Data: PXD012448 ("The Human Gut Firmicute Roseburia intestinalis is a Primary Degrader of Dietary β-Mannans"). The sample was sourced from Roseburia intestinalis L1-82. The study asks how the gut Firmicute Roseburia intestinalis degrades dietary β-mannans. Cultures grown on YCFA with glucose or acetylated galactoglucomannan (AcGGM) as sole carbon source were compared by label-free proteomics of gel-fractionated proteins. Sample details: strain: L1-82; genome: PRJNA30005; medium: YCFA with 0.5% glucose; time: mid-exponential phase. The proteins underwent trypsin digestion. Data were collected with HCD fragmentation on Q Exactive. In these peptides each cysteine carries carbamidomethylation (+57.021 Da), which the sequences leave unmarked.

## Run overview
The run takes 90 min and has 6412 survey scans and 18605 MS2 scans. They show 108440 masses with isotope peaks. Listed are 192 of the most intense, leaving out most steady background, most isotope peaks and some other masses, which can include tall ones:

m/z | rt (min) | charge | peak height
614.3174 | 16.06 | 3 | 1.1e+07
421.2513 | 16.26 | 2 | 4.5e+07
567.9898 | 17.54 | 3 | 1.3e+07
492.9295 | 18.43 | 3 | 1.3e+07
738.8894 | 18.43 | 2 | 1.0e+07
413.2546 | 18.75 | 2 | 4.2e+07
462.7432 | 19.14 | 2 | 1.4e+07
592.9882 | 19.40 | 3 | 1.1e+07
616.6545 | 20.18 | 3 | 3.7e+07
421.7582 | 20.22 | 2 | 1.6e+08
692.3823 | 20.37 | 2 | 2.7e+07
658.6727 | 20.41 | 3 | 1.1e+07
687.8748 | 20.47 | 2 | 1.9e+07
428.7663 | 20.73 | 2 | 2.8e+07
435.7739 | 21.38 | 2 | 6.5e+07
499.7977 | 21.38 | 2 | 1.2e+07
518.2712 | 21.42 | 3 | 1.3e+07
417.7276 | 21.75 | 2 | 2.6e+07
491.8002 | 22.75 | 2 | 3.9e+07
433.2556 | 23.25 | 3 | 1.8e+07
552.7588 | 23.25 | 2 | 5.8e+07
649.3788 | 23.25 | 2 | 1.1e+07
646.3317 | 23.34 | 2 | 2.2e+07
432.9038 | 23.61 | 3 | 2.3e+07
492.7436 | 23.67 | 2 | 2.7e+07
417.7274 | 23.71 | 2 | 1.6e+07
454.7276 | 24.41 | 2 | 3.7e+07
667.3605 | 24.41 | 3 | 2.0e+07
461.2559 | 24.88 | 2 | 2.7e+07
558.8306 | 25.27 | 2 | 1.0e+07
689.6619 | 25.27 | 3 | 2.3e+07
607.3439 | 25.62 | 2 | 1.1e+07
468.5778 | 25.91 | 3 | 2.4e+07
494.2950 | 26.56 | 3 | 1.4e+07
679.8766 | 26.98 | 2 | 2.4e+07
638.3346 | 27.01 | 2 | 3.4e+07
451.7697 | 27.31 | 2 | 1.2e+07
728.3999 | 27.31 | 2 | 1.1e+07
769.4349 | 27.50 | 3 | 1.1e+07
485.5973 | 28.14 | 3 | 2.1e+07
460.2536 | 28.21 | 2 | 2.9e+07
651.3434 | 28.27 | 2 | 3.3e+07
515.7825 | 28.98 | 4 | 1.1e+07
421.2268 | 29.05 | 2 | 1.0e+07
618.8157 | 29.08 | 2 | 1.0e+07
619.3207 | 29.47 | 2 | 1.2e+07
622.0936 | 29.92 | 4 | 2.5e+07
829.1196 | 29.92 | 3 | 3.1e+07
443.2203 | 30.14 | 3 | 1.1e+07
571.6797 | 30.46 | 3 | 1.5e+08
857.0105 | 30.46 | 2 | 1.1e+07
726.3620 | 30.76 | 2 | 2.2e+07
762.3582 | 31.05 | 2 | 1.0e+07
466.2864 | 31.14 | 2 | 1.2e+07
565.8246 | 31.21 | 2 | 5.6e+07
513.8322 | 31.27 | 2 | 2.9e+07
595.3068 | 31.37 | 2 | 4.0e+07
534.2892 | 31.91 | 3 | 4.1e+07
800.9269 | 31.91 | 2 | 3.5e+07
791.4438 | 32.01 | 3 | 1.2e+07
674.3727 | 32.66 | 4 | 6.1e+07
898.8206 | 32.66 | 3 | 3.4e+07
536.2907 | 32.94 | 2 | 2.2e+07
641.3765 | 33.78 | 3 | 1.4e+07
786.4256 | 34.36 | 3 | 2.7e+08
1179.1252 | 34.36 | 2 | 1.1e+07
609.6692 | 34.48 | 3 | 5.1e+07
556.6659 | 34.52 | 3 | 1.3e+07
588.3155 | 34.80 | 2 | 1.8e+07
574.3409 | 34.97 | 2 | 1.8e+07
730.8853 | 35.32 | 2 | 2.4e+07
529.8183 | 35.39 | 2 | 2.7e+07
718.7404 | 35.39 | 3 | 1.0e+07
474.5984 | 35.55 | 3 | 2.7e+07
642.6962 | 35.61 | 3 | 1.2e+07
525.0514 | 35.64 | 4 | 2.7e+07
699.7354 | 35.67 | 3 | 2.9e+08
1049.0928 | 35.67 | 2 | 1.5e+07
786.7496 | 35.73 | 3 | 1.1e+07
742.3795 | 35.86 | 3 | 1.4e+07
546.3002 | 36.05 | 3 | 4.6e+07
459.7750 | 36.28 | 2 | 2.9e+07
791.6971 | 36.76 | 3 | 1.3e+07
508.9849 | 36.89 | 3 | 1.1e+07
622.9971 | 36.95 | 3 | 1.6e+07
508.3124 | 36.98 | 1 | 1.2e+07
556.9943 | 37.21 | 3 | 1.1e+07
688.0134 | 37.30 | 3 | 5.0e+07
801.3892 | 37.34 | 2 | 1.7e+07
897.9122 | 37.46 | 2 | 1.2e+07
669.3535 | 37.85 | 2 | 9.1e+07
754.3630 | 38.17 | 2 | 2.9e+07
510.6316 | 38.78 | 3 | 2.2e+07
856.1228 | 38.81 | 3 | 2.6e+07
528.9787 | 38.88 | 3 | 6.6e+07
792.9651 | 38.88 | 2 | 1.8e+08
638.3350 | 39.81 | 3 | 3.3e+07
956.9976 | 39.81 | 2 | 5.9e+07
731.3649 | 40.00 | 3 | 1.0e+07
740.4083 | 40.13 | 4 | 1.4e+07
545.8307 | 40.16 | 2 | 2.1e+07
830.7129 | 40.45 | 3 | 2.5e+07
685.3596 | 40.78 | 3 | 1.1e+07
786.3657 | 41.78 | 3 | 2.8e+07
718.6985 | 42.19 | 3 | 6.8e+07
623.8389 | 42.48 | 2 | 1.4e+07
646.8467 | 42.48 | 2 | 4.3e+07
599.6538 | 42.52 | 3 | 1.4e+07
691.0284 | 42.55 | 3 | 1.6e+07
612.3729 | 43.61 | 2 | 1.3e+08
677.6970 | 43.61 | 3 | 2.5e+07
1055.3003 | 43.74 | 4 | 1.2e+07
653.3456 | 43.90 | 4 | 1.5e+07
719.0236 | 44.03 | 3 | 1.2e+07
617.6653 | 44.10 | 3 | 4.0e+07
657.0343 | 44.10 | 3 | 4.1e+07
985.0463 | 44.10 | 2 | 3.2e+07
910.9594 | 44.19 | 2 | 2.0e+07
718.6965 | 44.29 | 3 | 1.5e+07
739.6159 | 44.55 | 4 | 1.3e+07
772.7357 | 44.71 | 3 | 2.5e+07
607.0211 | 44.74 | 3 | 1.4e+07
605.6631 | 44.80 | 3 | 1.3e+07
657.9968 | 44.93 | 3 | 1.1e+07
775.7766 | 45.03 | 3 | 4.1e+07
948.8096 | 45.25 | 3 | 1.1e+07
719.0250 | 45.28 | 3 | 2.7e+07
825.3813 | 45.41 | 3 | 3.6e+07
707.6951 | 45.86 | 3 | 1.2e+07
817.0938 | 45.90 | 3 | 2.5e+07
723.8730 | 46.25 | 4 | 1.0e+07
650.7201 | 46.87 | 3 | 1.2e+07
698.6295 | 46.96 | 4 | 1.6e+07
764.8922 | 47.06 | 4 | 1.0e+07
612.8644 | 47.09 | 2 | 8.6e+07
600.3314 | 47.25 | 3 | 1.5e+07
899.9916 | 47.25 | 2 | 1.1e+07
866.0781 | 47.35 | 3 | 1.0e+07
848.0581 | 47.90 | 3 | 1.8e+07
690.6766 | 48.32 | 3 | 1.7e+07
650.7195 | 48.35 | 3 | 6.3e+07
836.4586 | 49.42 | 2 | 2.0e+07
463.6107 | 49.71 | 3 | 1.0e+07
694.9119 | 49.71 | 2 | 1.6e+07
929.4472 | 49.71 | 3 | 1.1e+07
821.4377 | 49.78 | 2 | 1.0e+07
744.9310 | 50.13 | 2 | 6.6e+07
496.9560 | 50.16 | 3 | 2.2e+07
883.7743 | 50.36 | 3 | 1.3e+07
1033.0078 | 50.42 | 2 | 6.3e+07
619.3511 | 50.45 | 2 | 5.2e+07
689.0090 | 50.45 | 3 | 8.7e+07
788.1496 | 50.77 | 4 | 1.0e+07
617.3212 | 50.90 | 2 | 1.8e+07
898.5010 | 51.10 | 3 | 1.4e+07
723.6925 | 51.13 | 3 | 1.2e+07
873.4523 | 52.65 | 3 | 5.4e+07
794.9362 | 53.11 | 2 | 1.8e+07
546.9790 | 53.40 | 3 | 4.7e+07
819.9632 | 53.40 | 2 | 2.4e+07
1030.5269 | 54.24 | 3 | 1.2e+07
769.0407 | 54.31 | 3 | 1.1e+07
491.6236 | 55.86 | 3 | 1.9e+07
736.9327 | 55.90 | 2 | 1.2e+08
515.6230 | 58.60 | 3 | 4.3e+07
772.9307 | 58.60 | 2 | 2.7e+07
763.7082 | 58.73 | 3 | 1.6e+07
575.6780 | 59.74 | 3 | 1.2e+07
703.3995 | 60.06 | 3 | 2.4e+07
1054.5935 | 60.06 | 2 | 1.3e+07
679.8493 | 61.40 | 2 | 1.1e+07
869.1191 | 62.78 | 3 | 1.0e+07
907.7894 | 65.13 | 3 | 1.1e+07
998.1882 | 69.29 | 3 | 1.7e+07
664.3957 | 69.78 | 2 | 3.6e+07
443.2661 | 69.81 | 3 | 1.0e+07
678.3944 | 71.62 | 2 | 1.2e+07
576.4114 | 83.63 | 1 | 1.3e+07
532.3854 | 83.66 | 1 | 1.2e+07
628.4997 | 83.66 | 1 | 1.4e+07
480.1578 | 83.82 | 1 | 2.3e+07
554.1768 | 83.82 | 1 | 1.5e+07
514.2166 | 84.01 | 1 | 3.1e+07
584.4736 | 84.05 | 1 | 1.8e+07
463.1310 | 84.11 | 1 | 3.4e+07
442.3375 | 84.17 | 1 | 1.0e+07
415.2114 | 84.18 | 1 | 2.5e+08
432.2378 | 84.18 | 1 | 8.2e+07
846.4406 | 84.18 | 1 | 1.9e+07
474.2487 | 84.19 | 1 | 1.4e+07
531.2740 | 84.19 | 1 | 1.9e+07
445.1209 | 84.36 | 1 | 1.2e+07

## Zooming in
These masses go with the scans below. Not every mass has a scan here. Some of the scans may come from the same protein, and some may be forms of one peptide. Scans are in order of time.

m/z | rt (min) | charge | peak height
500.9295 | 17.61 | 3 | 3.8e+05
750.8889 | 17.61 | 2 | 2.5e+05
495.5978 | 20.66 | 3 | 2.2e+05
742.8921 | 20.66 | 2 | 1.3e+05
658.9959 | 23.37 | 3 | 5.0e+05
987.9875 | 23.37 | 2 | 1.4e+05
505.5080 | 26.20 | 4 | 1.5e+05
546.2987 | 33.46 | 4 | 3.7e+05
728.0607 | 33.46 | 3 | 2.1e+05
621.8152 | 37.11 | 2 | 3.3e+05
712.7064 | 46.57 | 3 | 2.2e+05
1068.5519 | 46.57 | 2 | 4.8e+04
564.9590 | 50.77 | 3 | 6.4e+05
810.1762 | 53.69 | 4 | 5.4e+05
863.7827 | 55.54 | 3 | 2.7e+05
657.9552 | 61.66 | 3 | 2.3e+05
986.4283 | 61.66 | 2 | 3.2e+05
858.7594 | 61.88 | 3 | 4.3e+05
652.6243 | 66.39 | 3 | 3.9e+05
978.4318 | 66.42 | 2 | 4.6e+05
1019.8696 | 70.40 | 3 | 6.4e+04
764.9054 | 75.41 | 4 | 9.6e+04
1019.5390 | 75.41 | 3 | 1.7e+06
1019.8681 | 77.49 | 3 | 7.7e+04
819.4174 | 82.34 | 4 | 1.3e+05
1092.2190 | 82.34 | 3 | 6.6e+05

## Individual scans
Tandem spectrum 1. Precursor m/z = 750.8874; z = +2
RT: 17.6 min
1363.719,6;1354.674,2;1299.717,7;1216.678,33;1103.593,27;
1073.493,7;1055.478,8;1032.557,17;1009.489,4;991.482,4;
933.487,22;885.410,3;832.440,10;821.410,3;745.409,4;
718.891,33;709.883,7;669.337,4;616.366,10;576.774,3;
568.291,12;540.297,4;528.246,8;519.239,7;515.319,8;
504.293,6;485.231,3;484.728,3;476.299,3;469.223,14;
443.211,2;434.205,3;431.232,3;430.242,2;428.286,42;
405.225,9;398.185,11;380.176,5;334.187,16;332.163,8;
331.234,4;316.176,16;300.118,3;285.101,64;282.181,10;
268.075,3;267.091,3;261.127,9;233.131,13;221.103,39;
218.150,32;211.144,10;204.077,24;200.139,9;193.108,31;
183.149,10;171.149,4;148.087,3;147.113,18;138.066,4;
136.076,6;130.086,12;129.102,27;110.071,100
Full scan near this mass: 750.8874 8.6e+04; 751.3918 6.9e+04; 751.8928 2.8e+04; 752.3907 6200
Hits:
- HM(ox)IAVTSETSPLAK - 99%
From: Glucose-6-phosphate isomerase (pgi, C7GBK3)
Peak assignments:
y1	147.11
y2	218.15
y3	331.23
y4	428.29
y5	515.32
y6	616.37
y7	745.41
y8	832.44
y9	933.49
y10	1032.56
y11	1103.59
y12	1216.68
y13	1363.72
b2	285.10
b3	398.19
b4	469.22
b5	568.29
b6	669.34
b8	885.41
b8(2+)	443.21
b10	1073.49
b13	1354.67
y1-H2O	129.10
y1-NH3	130.09
y2-H2O	200.14
y13-CH4SO	1299.72
b2-CH4SO	221.10
b2-H2O	267.09
b3-CH4SO	334.19
b3-H2O	380.18
b4-CH4SO	405.23
b5-CH4SO	504.29
b8-CH4SO	821.41
b8-H2O(2+)	434.21
b9-H2O(2+)	484.73
b10-CH4SO	1009.49
b10-H2O	1055.48
b10-H2O(2+)	528.25
b11-H2O(2+)	576.77
a5	540.30
prec-CH4SO(2+)	718.89
int. PL-CO	183.15
int. PL	211.14
int. M(ox)I-CO	233.13
int. M(ox)I	261.13
int. PLA	282.18
int. M(ox)IA	332.16
int. M(ox)IAV	431.23
H immonium	110.07
b9-H2O(2+) iso1	485.23

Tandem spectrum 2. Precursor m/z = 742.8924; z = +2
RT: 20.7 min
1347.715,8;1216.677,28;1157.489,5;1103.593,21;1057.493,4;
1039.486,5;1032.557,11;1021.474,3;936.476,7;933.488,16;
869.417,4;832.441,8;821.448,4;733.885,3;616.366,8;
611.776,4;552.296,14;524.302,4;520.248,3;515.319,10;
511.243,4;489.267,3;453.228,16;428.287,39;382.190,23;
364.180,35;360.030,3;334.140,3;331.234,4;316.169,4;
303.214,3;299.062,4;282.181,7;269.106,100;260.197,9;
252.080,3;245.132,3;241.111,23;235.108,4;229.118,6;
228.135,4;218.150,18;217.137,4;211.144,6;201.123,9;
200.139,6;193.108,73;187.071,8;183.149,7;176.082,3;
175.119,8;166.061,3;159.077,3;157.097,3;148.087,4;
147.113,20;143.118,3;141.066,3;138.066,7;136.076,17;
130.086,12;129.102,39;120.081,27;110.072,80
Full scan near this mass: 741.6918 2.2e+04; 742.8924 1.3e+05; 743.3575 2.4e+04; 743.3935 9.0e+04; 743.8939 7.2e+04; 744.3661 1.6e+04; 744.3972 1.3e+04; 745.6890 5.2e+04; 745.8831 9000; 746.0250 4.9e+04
Relative to scan 1, this peptide measures about 15.99 Da lighter. Shared peaks include that scan's y4, y5, y6, y8, y9, y10, y11 and y12. Shifted by that mass: scan 1's b2 to 269.11, b3 to 382.19, b4 to 453.23, b5 to 552.30, b8 to 869.42.
Hits:
- HMIAVTSETSPLAK - 99%
From: Glucose-6-phosphate isomerase (pgi, C7GBK3)
Peak assignments:
y1	147.11
y2	218.15
y3	331.23
y4	428.29
y5	515.32
y6	616.37
y8	832.44
y9	933.49
y10	1032.56
y11	1103.59
y12	1216.68
y13	1347.72
b2	269.11
b3	382.19
b4	453.23
b5	552.30
b8	869.42
b10	1057.49
y1-H2O	129.10
y1-NH3	130.09
y2-H2O	200.14
y2-NH3	201.12
b3-H2O	364.18
b10-H2O	1039.49
b10-H2O(2+)	520.25
a2	241.11
a5	524.30
prec-H2O(2+)	733.89
int. PL-CO	183.15
int. PL	211.14
int. MI-CO	217.14
int. MI	245.13
int. PLA	282.18
int. MIA	316.17
H immonium	110.07

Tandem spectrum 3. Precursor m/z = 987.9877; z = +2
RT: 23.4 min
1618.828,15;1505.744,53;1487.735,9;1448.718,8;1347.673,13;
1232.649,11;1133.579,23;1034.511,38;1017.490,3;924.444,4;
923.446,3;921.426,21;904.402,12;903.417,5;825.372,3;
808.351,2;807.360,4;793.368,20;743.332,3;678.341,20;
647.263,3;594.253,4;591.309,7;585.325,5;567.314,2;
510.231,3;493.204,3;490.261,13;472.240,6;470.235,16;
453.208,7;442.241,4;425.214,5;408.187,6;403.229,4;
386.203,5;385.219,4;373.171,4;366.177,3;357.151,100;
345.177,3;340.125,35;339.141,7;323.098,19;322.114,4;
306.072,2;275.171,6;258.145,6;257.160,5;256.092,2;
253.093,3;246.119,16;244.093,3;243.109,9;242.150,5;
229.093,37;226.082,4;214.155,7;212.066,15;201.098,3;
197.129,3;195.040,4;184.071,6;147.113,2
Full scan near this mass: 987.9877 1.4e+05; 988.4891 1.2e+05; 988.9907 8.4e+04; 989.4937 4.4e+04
Hits:
- NNQIGTDVVIQDSTSQQK - 99%
From: Glucose-6-phosphate isomerase (pgi, C7GBK3)
Peak assignments:
y1	147.11
y2	275.17
y3	403.23
y4	490.26
y5	591.31
y6	678.34
y7	793.37
y8	921.43
y9	1034.51
y10	1133.58
y11	1232.65
y12	1347.67
y13	1448.72
y14	1505.74
y15	1618.83
b2	229.09
b3	357.15
b4	470.24
b7	743.33
y2-H2O	257.16
y2-NH3	258.15
y3-H2O	385.22
y3-NH3	386.20
y8-H2O	903.42
y8-NH3	904.40
y9-NH3	1017.49
y14-H2O	1487.74
b2-NH3	212.07
b3-H2O	339.14
b3-NH3	340.13
b4-NH3	453.21
b5-NH3	510.23
b8-NH3	825.37
b9-NH3	924.44
a2	201.10
a4	442.24
int. QI-CO	214.16
int. QI	242.15
int. NQ	243.11
int. QD	244.09
int. GTDV	373.17

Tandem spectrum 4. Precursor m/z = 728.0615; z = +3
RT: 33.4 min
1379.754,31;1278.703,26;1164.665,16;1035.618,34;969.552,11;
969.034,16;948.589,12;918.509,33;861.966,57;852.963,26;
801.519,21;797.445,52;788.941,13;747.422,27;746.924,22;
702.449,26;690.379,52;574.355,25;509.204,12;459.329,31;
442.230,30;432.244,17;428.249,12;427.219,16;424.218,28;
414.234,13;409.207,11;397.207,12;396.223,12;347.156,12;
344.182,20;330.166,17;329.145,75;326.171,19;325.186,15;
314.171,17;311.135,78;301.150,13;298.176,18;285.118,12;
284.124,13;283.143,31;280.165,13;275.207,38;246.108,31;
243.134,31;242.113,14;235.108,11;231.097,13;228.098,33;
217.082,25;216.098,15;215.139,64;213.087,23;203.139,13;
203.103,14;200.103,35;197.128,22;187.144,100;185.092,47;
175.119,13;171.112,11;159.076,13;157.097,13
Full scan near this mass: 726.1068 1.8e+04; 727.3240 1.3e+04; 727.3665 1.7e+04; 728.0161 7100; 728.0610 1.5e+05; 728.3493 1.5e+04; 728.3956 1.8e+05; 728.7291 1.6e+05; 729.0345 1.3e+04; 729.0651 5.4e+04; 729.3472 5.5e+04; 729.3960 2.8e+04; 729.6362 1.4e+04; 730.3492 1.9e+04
Hits:
- SGTTLETLTNESFVKDALKK - 99%
From: Glucose-6-phosphate isomerase (pgi, C7GBK3)
Peak assignments:
y2	275.21
y4	459.33
y5	574.36
y6	702.45
y7	801.52
y8	948.59
y9	1035.62
y10	1164.67
y11	1278.70
y12	1379.75
y12(2+)	690.38
y13(2+)	746.92
y14(2+)	797.45
y15(2+)	861.97
y16(2+)	918.51
y17(2+)	969.03
b3	246.11
b4	347.16
y15-H2O(2+)	852.96
b3-H2O	228.10
b4-H2O	329.15
b5-H2O	442.23
int. GT	159.08
int. TT-H2O	185.09
int. TL-CO	187.14
int. TL-H2O	197.13
int. TT	203.10
int. ET-H2O	213.09
int. TL	215.14
int. TN	216.10
int. ES	217.08
int. ET	231.10
int. SF	235.11
int. LE	243.13
int. TLE-H2O	326.17
int. TLE	344.18
int. VKDA	414.23
int. KDAL	428.25
y13(2+) iso1	747.42

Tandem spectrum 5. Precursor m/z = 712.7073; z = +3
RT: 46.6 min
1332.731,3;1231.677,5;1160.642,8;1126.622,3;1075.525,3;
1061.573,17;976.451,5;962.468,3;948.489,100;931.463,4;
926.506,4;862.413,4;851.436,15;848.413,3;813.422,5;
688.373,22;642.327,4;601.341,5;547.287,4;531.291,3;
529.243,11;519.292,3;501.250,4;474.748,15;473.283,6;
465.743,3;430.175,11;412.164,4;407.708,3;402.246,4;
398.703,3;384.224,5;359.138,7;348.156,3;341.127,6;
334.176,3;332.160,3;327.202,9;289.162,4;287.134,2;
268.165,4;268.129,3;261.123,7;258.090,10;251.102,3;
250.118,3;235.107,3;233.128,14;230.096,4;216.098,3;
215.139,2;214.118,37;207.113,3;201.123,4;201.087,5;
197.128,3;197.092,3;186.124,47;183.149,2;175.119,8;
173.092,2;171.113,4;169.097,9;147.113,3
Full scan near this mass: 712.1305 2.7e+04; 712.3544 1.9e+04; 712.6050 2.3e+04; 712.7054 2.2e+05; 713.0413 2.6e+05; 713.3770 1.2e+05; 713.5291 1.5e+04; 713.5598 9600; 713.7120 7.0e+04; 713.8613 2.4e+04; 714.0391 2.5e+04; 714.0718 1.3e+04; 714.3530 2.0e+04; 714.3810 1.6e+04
Hits:
- NVLGYPCTAVLPYSQALNR - 99%
From: Glucose-6-phosphate isomerase (pgi, C7GBK3)
Peak assignments:
y1	175.12
y2	289.16
y3	402.25
y4	473.28
y5	601.34
y6	688.37
y7	851.44
y8	948.49
y8(2+)	474.75
y9	1061.57
y9(2+)	531.29
y10	1160.64
y11	1231.68
y12	1332.73
b2	214.12
b3	327.20
b4	384.22
b5	547.29
b9	976.45
b10	1075.53
y8-NH3	931.46
y8-H2O(2+)	465.74
b2-NH3	197.09
a2	186.12
a5	519.29
int. LG	171.11
int. TA	173.09
int. SQ	216.10
int. PC-CO	230.10
int. YP-CO	233.13
int. YS	251.10
int. PC	258.09
int. YP	261.12
int. SQA	287.13
int. LGY	334.18
int. PCT-H2O	341.13
int. PYS	348.16
int. PCT	359.14
int. PCTA	430.18
int. PCTAV	529.24
int. PCTAVL	642.33

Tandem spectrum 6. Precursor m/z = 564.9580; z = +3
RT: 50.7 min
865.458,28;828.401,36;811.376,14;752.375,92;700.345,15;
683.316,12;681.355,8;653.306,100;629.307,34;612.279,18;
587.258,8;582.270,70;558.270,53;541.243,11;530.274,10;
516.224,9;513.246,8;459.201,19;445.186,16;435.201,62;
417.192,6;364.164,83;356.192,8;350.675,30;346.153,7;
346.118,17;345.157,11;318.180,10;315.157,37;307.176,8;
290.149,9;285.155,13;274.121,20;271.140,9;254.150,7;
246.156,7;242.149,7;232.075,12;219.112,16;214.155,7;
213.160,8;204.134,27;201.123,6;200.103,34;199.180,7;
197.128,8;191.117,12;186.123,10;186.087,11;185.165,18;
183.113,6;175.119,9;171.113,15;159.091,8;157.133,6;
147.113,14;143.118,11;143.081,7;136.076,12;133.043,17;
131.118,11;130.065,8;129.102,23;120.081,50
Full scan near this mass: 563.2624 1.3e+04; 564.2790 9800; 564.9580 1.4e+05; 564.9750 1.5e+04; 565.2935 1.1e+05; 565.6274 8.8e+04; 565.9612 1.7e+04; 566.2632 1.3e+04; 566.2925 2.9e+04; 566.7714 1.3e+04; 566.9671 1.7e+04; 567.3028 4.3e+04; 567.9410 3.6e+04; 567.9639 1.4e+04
Hits:
- LCANVAAQIVAFACGK - 99%
From: Glucose-6-phosphate isomerase (pgi, C7GBK3)
Peak assignments:
y1	147.11
y2	204.13
y3	364.16
y4	435.20
y5	582.27
y6	653.31
y7	752.38
y8	865.46
b2	274.12
b3	345.16
b4	459.20
b5	558.27
b6	629.31
b7	700.35
b8	828.40
y1-H2O	129.10
y2-H2O	186.12
y3-H2O	346.15
y4-H2O	417.19
b5-NH3	541.24
b6-NH3	612.28
b7-NH3	683.32
b8-NH3	811.38
a5	530.27
int. AA	143.08
int. VA-CO	143.12
int. VA	171.11
int. IV-CO	185.17
int. AN	186.09
int. AF-CO	191.12
int. AQ	200.10
int. IV	213.16
int. QI-CO	214.16
int. AF	219.11
int. CA	232.08
int. QI	242.15
int. AAQ	271.14
int. ANV	285.16
int. AFA	290.15
int. VAF	318.18
int. CAN	346.12
int. ANVA	356.19
int. CANV	445.19
F immonium	120.08
C(cam) immonium	133.04

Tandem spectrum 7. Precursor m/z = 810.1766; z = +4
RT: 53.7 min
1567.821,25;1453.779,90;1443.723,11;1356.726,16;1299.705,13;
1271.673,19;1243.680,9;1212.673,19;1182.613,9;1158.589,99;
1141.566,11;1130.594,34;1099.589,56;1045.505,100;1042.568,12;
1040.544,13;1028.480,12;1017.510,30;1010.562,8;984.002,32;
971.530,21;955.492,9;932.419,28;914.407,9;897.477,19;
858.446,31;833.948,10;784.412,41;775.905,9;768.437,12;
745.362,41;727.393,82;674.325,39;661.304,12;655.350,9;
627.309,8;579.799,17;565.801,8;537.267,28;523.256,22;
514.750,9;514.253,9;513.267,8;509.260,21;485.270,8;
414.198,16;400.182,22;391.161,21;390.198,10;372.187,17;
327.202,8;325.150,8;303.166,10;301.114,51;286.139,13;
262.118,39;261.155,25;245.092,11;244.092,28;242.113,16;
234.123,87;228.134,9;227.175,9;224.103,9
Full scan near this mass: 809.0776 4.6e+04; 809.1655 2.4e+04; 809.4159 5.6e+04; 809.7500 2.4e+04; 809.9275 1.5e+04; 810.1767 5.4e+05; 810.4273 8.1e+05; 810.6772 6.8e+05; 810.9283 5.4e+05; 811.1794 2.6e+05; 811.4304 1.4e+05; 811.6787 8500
Hits:
- NFEGGRPSSIIIGDQVNPGSLGALLAHFENK - 99%
From: Glucose-6-phosphate isomerase (pgi, C7GBK3)
Peak assignments:
y2	261.16
y3	390.20
y4	537.27
y5	674.33
y6	745.36
y7	858.45
y8	971.53
y9	1042.57
y10	1099.59
y11	1212.67
y12	1299.71
y13	1356.73
y14	1453.78
y14(2+)	727.39
y15	1567.82
y15(2+)	784.41
y16(2+)	833.95
y18(2+)	955.49
y19(2+)	984.00
y20(2+)	1040.54
b2	262.12
b3	391.16
b6	661.30
b9	932.42
b10	1045.51
b10(2+)	523.26
b11	1158.59
b11(2+)	579.80
b12	1271.67
b14	1443.72
y3-H2O	372.19
y15-NH3(2+)	775.91
b2-NH3	245.09
b9-H2O	914.41
b10-NH3	1028.48
b10-H2O(2+)	514.25
b11-NH3	1141.57
a2	234.12
a10	1017.51
a11	1130.59
a12	1243.68
int. PGS-H2O	224.10
int. II	227.18
int. QV	228.13
int. PGS	242.11
int. DQ	244.09
int. IGD	286.14
int. GDQ	301.11
int. GDQV	400.18
int. IGDQ	414.20
b10-H2O(2+) iso1	514.75

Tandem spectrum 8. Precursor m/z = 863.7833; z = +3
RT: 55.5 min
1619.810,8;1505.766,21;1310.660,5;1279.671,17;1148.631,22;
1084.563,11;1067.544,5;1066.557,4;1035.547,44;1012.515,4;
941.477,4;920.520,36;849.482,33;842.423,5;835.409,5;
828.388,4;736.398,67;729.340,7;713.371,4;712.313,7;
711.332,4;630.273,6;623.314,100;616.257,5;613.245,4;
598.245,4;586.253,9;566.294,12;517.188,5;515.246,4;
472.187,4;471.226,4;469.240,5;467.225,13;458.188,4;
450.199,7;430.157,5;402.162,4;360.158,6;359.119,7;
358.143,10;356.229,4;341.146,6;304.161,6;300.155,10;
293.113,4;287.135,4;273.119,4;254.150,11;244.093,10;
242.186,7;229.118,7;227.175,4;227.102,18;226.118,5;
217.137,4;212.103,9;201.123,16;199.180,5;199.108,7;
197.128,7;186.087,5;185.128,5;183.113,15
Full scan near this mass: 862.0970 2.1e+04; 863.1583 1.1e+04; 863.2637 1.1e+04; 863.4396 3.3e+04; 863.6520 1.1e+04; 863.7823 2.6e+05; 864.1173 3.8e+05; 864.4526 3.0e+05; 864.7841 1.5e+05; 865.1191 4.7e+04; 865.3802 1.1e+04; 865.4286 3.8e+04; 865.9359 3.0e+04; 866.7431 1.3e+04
Hits:
- LSANEDVLKNPEMLDALIGVYER - 99%
From: Glucose-6-phosphate isomerase (pgi, C7GBK3)
Peak assignments:
y2	304.16
y3	467.23
y4	566.29
y5	623.31
y6	736.40
y7	849.48
y8	920.52
y9	1035.55
y10	1148.63
y11	1279.67
y13	1505.77
y14	1619.81
b2	201.12
b5	515.25
b6	630.27
b7	729.34
b8	842.42
b10	1084.56
b12	1310.66
b15(2+)	835.41
b19(2+)	1012.52
y2-NH3	287.14
y3-NH3	450.20
b2-H2O	183.11
b3-H2O	254.15
b6-NH3	613.25
b7-H2O	711.33
b7-NH3	712.31
b10-H2O	1066.56
b10-NH3	1067.54
int. AL	185.13
int. AN	186.09
int. PE-CO	199.11
int. LI-CO	199.18
int. NP	212.10
int. PE	227.10
int. LI	227.18
int. LD	229.12
int. LK	242.19
int. NE	244.09
int. SAN	273.12
int. YE	293.11
int. LDA	300.16
int. NPE	341.15
int. LKN	356.23
int. PEM	358.14
int. NED	359.12
int. MLD	360.16
int. SANE	402.16
int. ANED	430.16
int. NEDV	458.19
int. KNPE	469.24
int. PEML	471.23
int. NPEM	472.19
int. PEMLD	586.25

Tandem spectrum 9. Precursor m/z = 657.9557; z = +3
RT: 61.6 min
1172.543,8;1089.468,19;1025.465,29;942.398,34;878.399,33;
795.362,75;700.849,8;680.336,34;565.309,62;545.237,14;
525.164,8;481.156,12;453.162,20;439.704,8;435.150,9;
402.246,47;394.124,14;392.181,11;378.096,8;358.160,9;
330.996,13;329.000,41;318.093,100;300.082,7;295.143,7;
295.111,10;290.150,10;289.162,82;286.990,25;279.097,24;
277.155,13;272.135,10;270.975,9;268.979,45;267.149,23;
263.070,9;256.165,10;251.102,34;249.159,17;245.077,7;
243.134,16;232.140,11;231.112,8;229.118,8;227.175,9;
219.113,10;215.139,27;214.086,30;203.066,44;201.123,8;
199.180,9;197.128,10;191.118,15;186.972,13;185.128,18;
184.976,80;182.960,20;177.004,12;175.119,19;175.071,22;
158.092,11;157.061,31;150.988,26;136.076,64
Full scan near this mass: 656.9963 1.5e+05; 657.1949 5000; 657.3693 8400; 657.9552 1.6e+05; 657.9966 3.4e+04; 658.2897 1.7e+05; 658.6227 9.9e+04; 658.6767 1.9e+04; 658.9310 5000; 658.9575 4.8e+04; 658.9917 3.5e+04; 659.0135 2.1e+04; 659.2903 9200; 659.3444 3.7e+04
Hits:
- SDDYLAAFFM(ox)DDYIGGR - 99%
From: Glucose-6-phosphate isomerase (pgi, C7GBK3)
Peak assignments:
y1	175.12
y2	232.14
y3	289.16
y4	402.25
y5	565.31
y6	680.34
y7	795.36
y8	942.40
y9	1089.47
y9(2+)	545.24
b2	203.07
b3	318.09
b4	481.16
y1-NH3	158.09
y3-NH3	272.14
y8-CH4SO	878.40
y9-CH4SO	1025.47
y10-CH4SO	1172.54
b3-H2O	300.08
a2	175.07
a4	453.16
int. LA	185.13
int. AF-CO	191.12
int. AF	219.11
int. YL-CO	249.16
int. DY-CO	251.10
int. LAA	256.17
int. M(ox)D	263.07
int. FF-CO	267.15
int. YL	277.16
int. DY	279.10
int. AAF	290.15
int. FM(ox)	295.11
int. FF	295.14
int. M(ox)DD	378.10
int. DYL	392.18
int. DDY	394.12
int. FM(ox)DD	525.16
Y immonium	136.08

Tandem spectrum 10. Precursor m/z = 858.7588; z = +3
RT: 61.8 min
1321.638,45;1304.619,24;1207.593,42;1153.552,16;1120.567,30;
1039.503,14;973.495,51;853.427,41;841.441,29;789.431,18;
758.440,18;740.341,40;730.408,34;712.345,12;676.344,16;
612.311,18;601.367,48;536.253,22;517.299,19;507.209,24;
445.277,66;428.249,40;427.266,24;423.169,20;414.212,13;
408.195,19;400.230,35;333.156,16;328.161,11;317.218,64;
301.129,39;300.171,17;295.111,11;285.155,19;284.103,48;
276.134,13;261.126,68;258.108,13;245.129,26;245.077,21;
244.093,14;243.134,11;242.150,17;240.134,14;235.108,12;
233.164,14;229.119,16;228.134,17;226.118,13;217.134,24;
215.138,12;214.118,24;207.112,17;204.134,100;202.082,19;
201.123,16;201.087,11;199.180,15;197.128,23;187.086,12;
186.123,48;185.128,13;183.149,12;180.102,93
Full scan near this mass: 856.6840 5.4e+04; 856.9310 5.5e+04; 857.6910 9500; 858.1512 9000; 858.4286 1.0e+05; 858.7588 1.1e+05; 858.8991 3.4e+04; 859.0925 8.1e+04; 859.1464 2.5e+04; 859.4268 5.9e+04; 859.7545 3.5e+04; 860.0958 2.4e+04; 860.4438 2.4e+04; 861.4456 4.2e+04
Hits:
- IM(ox)FQGFLWNVNSFDQEGVQLGK with an M+1 precursor - 99%
From: Glucose-6-phosphate isomerase (pgi, C7GBK3)
Peak assignments:
y2	204.13
y3	317.22
y4	445.28
y6	601.37
y7	730.41
y9	973.50
y10	1120.57
y11	1207.59
y12	1321.64
b2	261.13
b3	408.20
b4	536.25
b6	740.34
b7	853.43
b8	1039.50
b9	1153.55
y2-H2O	186.12
y4-H2O	427.27
y4-NH3	428.25
y8-NH3	841.44
y12-NH3	1304.62
b2-CH4SO	197.13
b6-CH4SO	676.34
b7-CH4SO	789.43
a6	712.35
int. NS	202.08
int. SF-CO	207.11
int. NV	214.12
int. VQ	228.13
int. SF	235.11
int. QL	242.15
int. DQ	244.09
int. QE	258.11
int. FQ	276.13
int. GVQ	285.16
int. M(ox)F	295.11
int. LW	300.17
int. WN	301.13
int. NVN	328.16
int. FQG	333.16
int. LWN	414.21
int. M(ox)FQ	423.17

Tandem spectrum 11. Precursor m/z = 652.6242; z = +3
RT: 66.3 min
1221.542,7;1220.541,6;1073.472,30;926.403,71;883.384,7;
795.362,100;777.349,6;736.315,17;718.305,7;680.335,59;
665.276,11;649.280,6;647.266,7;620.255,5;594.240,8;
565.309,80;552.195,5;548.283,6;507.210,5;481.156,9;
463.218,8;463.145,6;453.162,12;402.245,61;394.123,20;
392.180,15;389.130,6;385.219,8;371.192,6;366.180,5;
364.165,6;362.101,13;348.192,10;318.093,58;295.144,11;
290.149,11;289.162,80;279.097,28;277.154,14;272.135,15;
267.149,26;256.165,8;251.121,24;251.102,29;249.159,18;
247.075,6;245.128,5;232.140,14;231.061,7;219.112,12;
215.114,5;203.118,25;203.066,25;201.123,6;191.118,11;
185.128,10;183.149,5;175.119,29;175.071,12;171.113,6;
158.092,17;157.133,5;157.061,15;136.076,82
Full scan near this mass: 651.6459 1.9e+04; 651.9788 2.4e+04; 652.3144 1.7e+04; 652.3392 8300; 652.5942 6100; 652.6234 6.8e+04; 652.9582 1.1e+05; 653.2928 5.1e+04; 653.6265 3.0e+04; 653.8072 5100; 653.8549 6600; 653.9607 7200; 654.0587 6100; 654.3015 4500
Relative to scan 9, this peptide measures about 15.99 Da lighter. Recurring here: that scan's b4, y1, y2, y3, y4, y5, y6 and y7. Moved by the same mass: that scan's y8 to 926.40, y9 to 1073.47.
Hits:
- SDDYLAAFFMDDYIGGR - 99%
From: Glucose-6-phosphate isomerase (pgi, C7GBK3)
Peak assignments:
y1	175.12
y2	232.14
y3	289.16
y4	402.25
y5	565.31
y6	680.34
y7	795.36
y8	926.40
y9	1073.47
y10	1220.54
b2	203.07
b3	318.09
b4	481.16
b5	594.24
b6	665.28
b7	736.32
b8	883.38
y1-NH3	158.09
y2-NH3	215.11
y3-NH3	272.14
y4-NH3	385.22
y5-NH3	548.28
y7-H2O	777.35
b4-H2O	463.15
b6-H2O	647.27
b7-H2O	718.31
a2	175.07
a4	453.16
int. LA-CO	157.13
int. IG	171.11
int. LA	185.13
int. AF-CO	191.12
int. AF	219.11
int. DD	231.06
int. MD	247.08
int. YL-CO	249.16
int. DY-CO	251.10
int. LAA	256.17
int. FF-CO	267.15
int. YL	277.15
int. DY	279.10
int. AAF	290.15
int. FF	295.14
int. YLA	348.19
int. MDD	362.10
int. AFF	366.18
int. DYL	392.18
int. DDY	394.12
int. DYLA	463.22
int. DDYL	507.21
Y immonium	136.08
y10 iso1	1221.54

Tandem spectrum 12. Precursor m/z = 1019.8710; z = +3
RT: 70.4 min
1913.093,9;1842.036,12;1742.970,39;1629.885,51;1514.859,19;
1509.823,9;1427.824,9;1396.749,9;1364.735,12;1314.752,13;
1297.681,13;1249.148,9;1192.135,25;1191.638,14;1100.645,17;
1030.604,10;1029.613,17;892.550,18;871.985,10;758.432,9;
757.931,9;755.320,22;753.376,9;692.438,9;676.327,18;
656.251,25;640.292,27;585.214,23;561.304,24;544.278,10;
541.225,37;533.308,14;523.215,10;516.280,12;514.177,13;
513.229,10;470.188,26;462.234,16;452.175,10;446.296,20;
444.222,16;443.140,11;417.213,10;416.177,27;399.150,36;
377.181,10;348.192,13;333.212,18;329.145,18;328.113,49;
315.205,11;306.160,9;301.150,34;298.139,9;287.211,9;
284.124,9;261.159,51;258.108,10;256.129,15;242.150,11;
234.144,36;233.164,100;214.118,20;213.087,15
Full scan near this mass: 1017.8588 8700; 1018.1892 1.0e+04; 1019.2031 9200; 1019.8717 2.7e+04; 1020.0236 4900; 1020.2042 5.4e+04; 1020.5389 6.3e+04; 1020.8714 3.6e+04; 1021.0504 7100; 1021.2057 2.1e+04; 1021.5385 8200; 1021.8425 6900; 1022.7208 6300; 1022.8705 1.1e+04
Hits:
- FISNVDPDDAAAVLN(deam)SIDVAHSIFVLVSK - 99%
From: Glucose-6-phosphate isomerase (pgi, C7GBK3)
Peak assignments:
y2	234.14
y3	333.21
y4	446.30
y6	692.44
y8	892.55
y9	1029.61
y10	1100.65
y12	1314.75
y13	1427.82
y14	1514.86
y14(2+)	757.93
y15	1629.89
y16	1742.97
y16(2+)	871.99
y17	1842.04
y18	1913.09
y23(2+)	1191.64
y24(2+)	1249.15
b2	261.16
b3	348.19
b4	462.23
b5	561.30
b6	676.33
y3-H2O	315.21
b4-H2O	444.22
b5-NH3	544.28
a2	233.16
a5	533.31
int. DP	213.09
int. NV	214.12
int. AAV	242.15
int. DAA	258.11
int. SNV	301.15
int. DPD	328.11
int. NVD	329.15
int. PDDA	399.15
int. SNVD	416.18
int. DPDD	443.14
int. PDDAA	470.19
int. PDDAAA	541.23
y14(2+) iso1	758.43
y23(2+) iso1	1192.14

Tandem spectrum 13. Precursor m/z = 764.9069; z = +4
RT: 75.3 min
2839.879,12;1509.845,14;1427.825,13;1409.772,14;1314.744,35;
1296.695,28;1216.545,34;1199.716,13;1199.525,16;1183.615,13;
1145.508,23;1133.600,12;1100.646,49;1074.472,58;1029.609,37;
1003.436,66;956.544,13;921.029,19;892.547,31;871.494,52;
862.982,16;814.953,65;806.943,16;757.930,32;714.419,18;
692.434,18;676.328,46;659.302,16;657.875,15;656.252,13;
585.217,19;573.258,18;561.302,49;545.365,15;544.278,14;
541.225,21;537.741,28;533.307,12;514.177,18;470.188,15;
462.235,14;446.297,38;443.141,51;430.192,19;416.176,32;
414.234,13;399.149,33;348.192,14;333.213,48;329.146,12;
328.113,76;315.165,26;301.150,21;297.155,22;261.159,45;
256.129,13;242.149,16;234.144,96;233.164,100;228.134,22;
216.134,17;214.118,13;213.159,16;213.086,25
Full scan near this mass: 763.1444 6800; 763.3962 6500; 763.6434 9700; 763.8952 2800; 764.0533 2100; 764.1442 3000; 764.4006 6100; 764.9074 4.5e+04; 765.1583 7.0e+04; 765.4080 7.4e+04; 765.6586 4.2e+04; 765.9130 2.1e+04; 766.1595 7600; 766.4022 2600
Relative to scan 12, the neutral mass is about 0.99 Da lighter. Shared peaks include that scan's y4, y6, y8, y9, y10, y12, y13 and y14(2+). Moved by the same mass, divided by the ion's charge: that scan's y16(2+) to 871.49.
Hits:
- FISNVDPDDAAAVLNSIDVAHSIFVLVSK - 99%
From: Glucose-6-phosphate isomerase (pgi, C7GBK3)
Peak assignments:
y2	234.14
y3	333.21
y4	446.30
y5	545.37
y6	692.43
y8	892.55
y9	1029.61
y10	1100.65
y11	1199.72
y12	1314.74
y12(2+)	657.88
y13	1427.83
y13(2+)	714.42
y14(2+)	757.93
y15(2+)	814.95
y16(2+)	871.49
y17(2+)	921.03
y18(2+)	956.54
b2	261.16
b3	348.19
b4	462.24
b5	561.30
b6	676.33
b9	1003.44
b10	1074.47
b11	1145.51
b12	1216.55
y2-H2O	216.13
y16-NH3(2+)	862.98
y22-H2O(2+)	1133.60
b5-NH3	544.28
b6-NH3	659.30
b12-NH3	1199.53
a2	233.16
a5	533.31
int. DP	213.09
int. VL	213.16
int. NV	214.12
int. LN	228.13
int. AAV	242.15
int. ISN-H2O	297.16
int. SNV	301.15
int. ISN	315.17
int. DPD	328.11
int. NVD	329.15
int. PDDA	399.15
int. ISNV	414.23
int. SNVD	416.18
int. NSID	430.19
int. DPDD	443.14
int. PDDAA	470.19
int. PDDAAA	541.23

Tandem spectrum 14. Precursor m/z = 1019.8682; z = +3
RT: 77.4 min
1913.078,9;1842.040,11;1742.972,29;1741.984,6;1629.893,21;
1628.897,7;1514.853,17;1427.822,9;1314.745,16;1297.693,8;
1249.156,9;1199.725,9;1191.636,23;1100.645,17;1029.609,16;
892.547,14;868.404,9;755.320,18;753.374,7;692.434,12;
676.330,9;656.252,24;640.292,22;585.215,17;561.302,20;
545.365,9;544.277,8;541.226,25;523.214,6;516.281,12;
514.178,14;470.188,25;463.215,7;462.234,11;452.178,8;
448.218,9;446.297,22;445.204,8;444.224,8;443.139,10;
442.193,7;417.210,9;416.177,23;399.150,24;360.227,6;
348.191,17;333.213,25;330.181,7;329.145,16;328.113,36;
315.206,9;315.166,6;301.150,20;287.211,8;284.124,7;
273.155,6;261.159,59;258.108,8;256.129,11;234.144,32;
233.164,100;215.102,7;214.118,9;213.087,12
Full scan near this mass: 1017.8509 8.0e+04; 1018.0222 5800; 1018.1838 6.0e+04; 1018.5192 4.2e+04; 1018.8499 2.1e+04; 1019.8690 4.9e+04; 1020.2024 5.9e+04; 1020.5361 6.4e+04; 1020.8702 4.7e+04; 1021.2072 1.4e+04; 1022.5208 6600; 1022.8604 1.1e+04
The same precursor as scan 12, but 7 min later. Shared peaks include scan 12's y12, y13, y14, y15, y16, y17, y18 and y23(2+).
Hits:
- FISNVDPDDAAAVLN(deam)SIDVAHSIFVLVSK - 95%
From: Glucose-6-phosphate isomerase (pgi, C7GBK3)
Peak assignments:
y2	234.14
y3	333.21
y4	446.30
y5	545.37
y6	692.43
y8	892.55
y9	1029.61
y10	1100.65
y12	1314.75
y13	1427.82
y14	1514.85
y15	1629.89
y16	1742.97
y17	1842.04
y18	1913.08
y23(2+)	1191.64
b2	261.16
b3	348.19
b4	462.23
b5	561.30
b6	676.33
y3-H2O	315.21
b3-H2O	330.18
b4-H2O	444.22
b4-NH3	445.20
b5-NH3	544.28
a2	233.16
int. DP	213.09
int. NV	214.12
int. VD	215.10
int. DAA	258.11
int. SNV	301.15
int. ISN	315.17
int. DPD	328.11
int. NVD	329.15
int. IFV	360.23
int. PDDA	399.15
int. SNVD	416.18
int. DPDD	443.14
int. PDDAA	470.19
int. PDDAAA	541.23

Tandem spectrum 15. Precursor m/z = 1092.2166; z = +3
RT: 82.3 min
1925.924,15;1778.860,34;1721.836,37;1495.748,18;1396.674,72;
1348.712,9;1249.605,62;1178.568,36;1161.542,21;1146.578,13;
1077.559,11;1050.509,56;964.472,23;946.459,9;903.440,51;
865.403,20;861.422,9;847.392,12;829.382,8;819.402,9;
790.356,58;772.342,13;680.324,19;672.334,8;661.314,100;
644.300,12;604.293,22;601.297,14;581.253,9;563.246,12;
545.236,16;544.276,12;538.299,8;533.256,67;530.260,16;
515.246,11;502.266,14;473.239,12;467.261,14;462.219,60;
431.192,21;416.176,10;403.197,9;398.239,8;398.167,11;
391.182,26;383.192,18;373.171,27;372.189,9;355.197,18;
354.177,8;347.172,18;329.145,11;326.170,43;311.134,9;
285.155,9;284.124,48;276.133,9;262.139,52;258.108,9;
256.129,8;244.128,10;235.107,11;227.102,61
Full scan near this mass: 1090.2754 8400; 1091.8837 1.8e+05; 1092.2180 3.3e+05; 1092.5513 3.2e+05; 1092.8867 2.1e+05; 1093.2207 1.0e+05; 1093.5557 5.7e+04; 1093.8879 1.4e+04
Hits:
- FSSTSAVGGAVLSLAFGPEVFAQFLEGAAAEDK with an M+1 precursor - 99%
From: Glucose-6-phosphate isomerase (pgi, C7GBK3)
Peak assignments:
y2	262.14
y3	391.18
y4	462.22
y5	533.26
y6	604.29
y7	661.31
y8	790.36
y9	903.44
y10	1050.51
y11	1178.57
y12	1249.61
y13	1396.67
y14	1495.75
y16	1721.84
y16(2+)	861.42
y17	1778.86
y18	1925.92
b2	235.11
b6	581.25
b7	680.32
b10	865.40
b11	964.47
b12	1077.56
b15	1348.71
y2-H2O	244.13
y3-H2O	373.17
y5-H2O	515.25
y8-H2O	772.34
y11-NH3	1161.54
b6-H2O	563.25
b10-H2O	847.39
b11-H2O	946.46
b13-H2O	1146.58
int. PE	227.10
int. EGA	258.11
int. QF	276.13
int. GPE	284.12
int. AVGG	285.16
int. PEV	326.17
int. EGAA	329.15
int. FAQ	347.17
int. GPEV	383.19
int. FGPE	431.19
int. PEVF	473.24
int. PEVFA	544.28
int. PEVFAQ	672.33

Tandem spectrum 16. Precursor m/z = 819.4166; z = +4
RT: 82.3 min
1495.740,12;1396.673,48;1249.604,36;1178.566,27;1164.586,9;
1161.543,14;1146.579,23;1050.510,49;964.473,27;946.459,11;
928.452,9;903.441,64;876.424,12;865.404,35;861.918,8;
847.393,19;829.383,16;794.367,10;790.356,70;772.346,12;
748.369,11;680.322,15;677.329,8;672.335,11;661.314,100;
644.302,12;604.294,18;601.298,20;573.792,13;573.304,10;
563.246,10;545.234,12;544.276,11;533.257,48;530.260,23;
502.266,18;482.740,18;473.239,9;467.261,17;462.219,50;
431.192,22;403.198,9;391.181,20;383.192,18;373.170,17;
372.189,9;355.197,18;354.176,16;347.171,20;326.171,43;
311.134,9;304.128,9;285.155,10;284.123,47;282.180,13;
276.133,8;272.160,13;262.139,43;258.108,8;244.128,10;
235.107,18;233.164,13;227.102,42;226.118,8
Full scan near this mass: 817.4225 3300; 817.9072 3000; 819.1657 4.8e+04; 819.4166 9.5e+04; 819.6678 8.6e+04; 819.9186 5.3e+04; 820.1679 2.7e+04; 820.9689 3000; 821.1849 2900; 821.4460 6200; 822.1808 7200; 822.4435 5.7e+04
Hits:
- FSSTSAVGGAVLSLAFGPEVFAQFLEGAAAEDK with an M+1 precursor - 99%
From: Glucose-6-phosphate isomerase (pgi, C7GBK3)
Peak assignments:
y2	262.14
y3	391.18
y4	462.22
y5	533.26
y6	604.29
y7	661.31
y8	790.36
y9	903.44
y10	1050.51
y11	1178.57
y12	1249.60
y13	1396.67
y14	1495.74
y14(2+)	748.37
b2	235.11
b7	680.32
b9	794.37
b10	865.40
b11	964.47
b13	1164.59
y2-H2O	244.13
y3-H2O	373.17
y8-H2O	772.35
y11-NH3	1161.54
b3-H2O	304.13
b6-H2O	563.25
b10-H2O	847.39
b11-H2O	946.46
b13-H2O	1146.58
int. PE	227.10
int. EGA	258.11
int. SLA	272.16
int. QF	276.13
int. GPE	284.12
int. AVGG	285.16
int. PEV	326.17
int. FAQ	347.17
int. GPEV	383.19
int. FGPE	431.19
int. PEVF	473.24
int. PEVFA	544.28
int. PEVFAQ	672.34

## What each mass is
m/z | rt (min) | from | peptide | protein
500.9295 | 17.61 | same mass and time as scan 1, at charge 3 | HM(ox)IAVTSETSPLAK | pgi
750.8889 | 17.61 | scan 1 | HM(ox)IAVTSETSPLAK | pgi
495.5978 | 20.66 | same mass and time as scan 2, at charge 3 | HMIAVTSETSPLAK | pgi
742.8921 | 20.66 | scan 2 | HMIAVTSETSPLAK | pgi
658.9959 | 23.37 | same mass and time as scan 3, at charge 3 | NNQIGTDVVIQDSTSQQK | pgi
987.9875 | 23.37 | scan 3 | NNQIGTDVVIQDSTSQQK | pgi
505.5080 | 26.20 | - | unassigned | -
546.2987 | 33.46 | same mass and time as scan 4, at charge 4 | SGTTLETLTNESFVKDALKK | pgi
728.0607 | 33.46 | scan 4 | SGTTLETLTNESFVKDALKK | pgi
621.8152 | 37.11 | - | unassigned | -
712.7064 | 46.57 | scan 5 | NVLGYPCTAVLPYSQALNR | pgi
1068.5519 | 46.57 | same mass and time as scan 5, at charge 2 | NVLGYPCTAVLPYSQALNR | pgi
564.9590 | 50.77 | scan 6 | LCANVAAQIVAFACGK | pgi
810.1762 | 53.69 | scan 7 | NFEGGRPSSIIIGDQVNPGSLGALLAHFENK | pgi
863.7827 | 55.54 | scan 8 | LSANEDVLKNPEMLDALIGVYER | pgi
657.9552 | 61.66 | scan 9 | SDDYLAAFFM(ox)DDYIGGR | pgi
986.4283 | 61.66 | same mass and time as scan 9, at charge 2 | SDDYLAAFFM(ox)DDYIGGR | pgi
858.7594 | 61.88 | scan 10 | IM(ox)FQGFLWNVNSFDQEGVQLGK with an M+1 precursor | pgi
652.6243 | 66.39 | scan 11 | SDDYLAAFFMDDYIGGR | pgi
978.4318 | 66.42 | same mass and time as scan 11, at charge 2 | SDDYLAAFFMDDYIGGR | pgi
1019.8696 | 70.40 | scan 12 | FISNVDPDDAAAVLN(deam)SIDVAHSIFVLVSK | pgi
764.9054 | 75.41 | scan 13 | FISNVDPDDAAAVLNSIDVAHSIFVLVSK | pgi
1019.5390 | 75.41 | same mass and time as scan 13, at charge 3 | FISNVDPDDAAAVLNSIDVAHSIFVLVSK | pgi
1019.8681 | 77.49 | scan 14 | FISNVDPDDAAAVLN(deam)SIDVAHSIFVLVSK | pgi
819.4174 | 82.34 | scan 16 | FSSTSAVGGAVLSLAFGPEVFAQFLEGAAAEDK with an M+1 precursor | pgi
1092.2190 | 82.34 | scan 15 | FSSTSAVGGAVLSLAFGPEVFAQFLEGAAAEDK with an M+1 precursor | pgi

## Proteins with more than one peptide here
- Scans 1, 2, 3, 4, 5, 6, 7, 8, 9, 10, 11, 12, 13, 14, 15 and 16: 11 peptides of Glucose-6-phosphate isomerase (pgi, C7GBK3). These scans cover residues 205-253, 261-366, 430-463 and 471-523 of its 547 residues.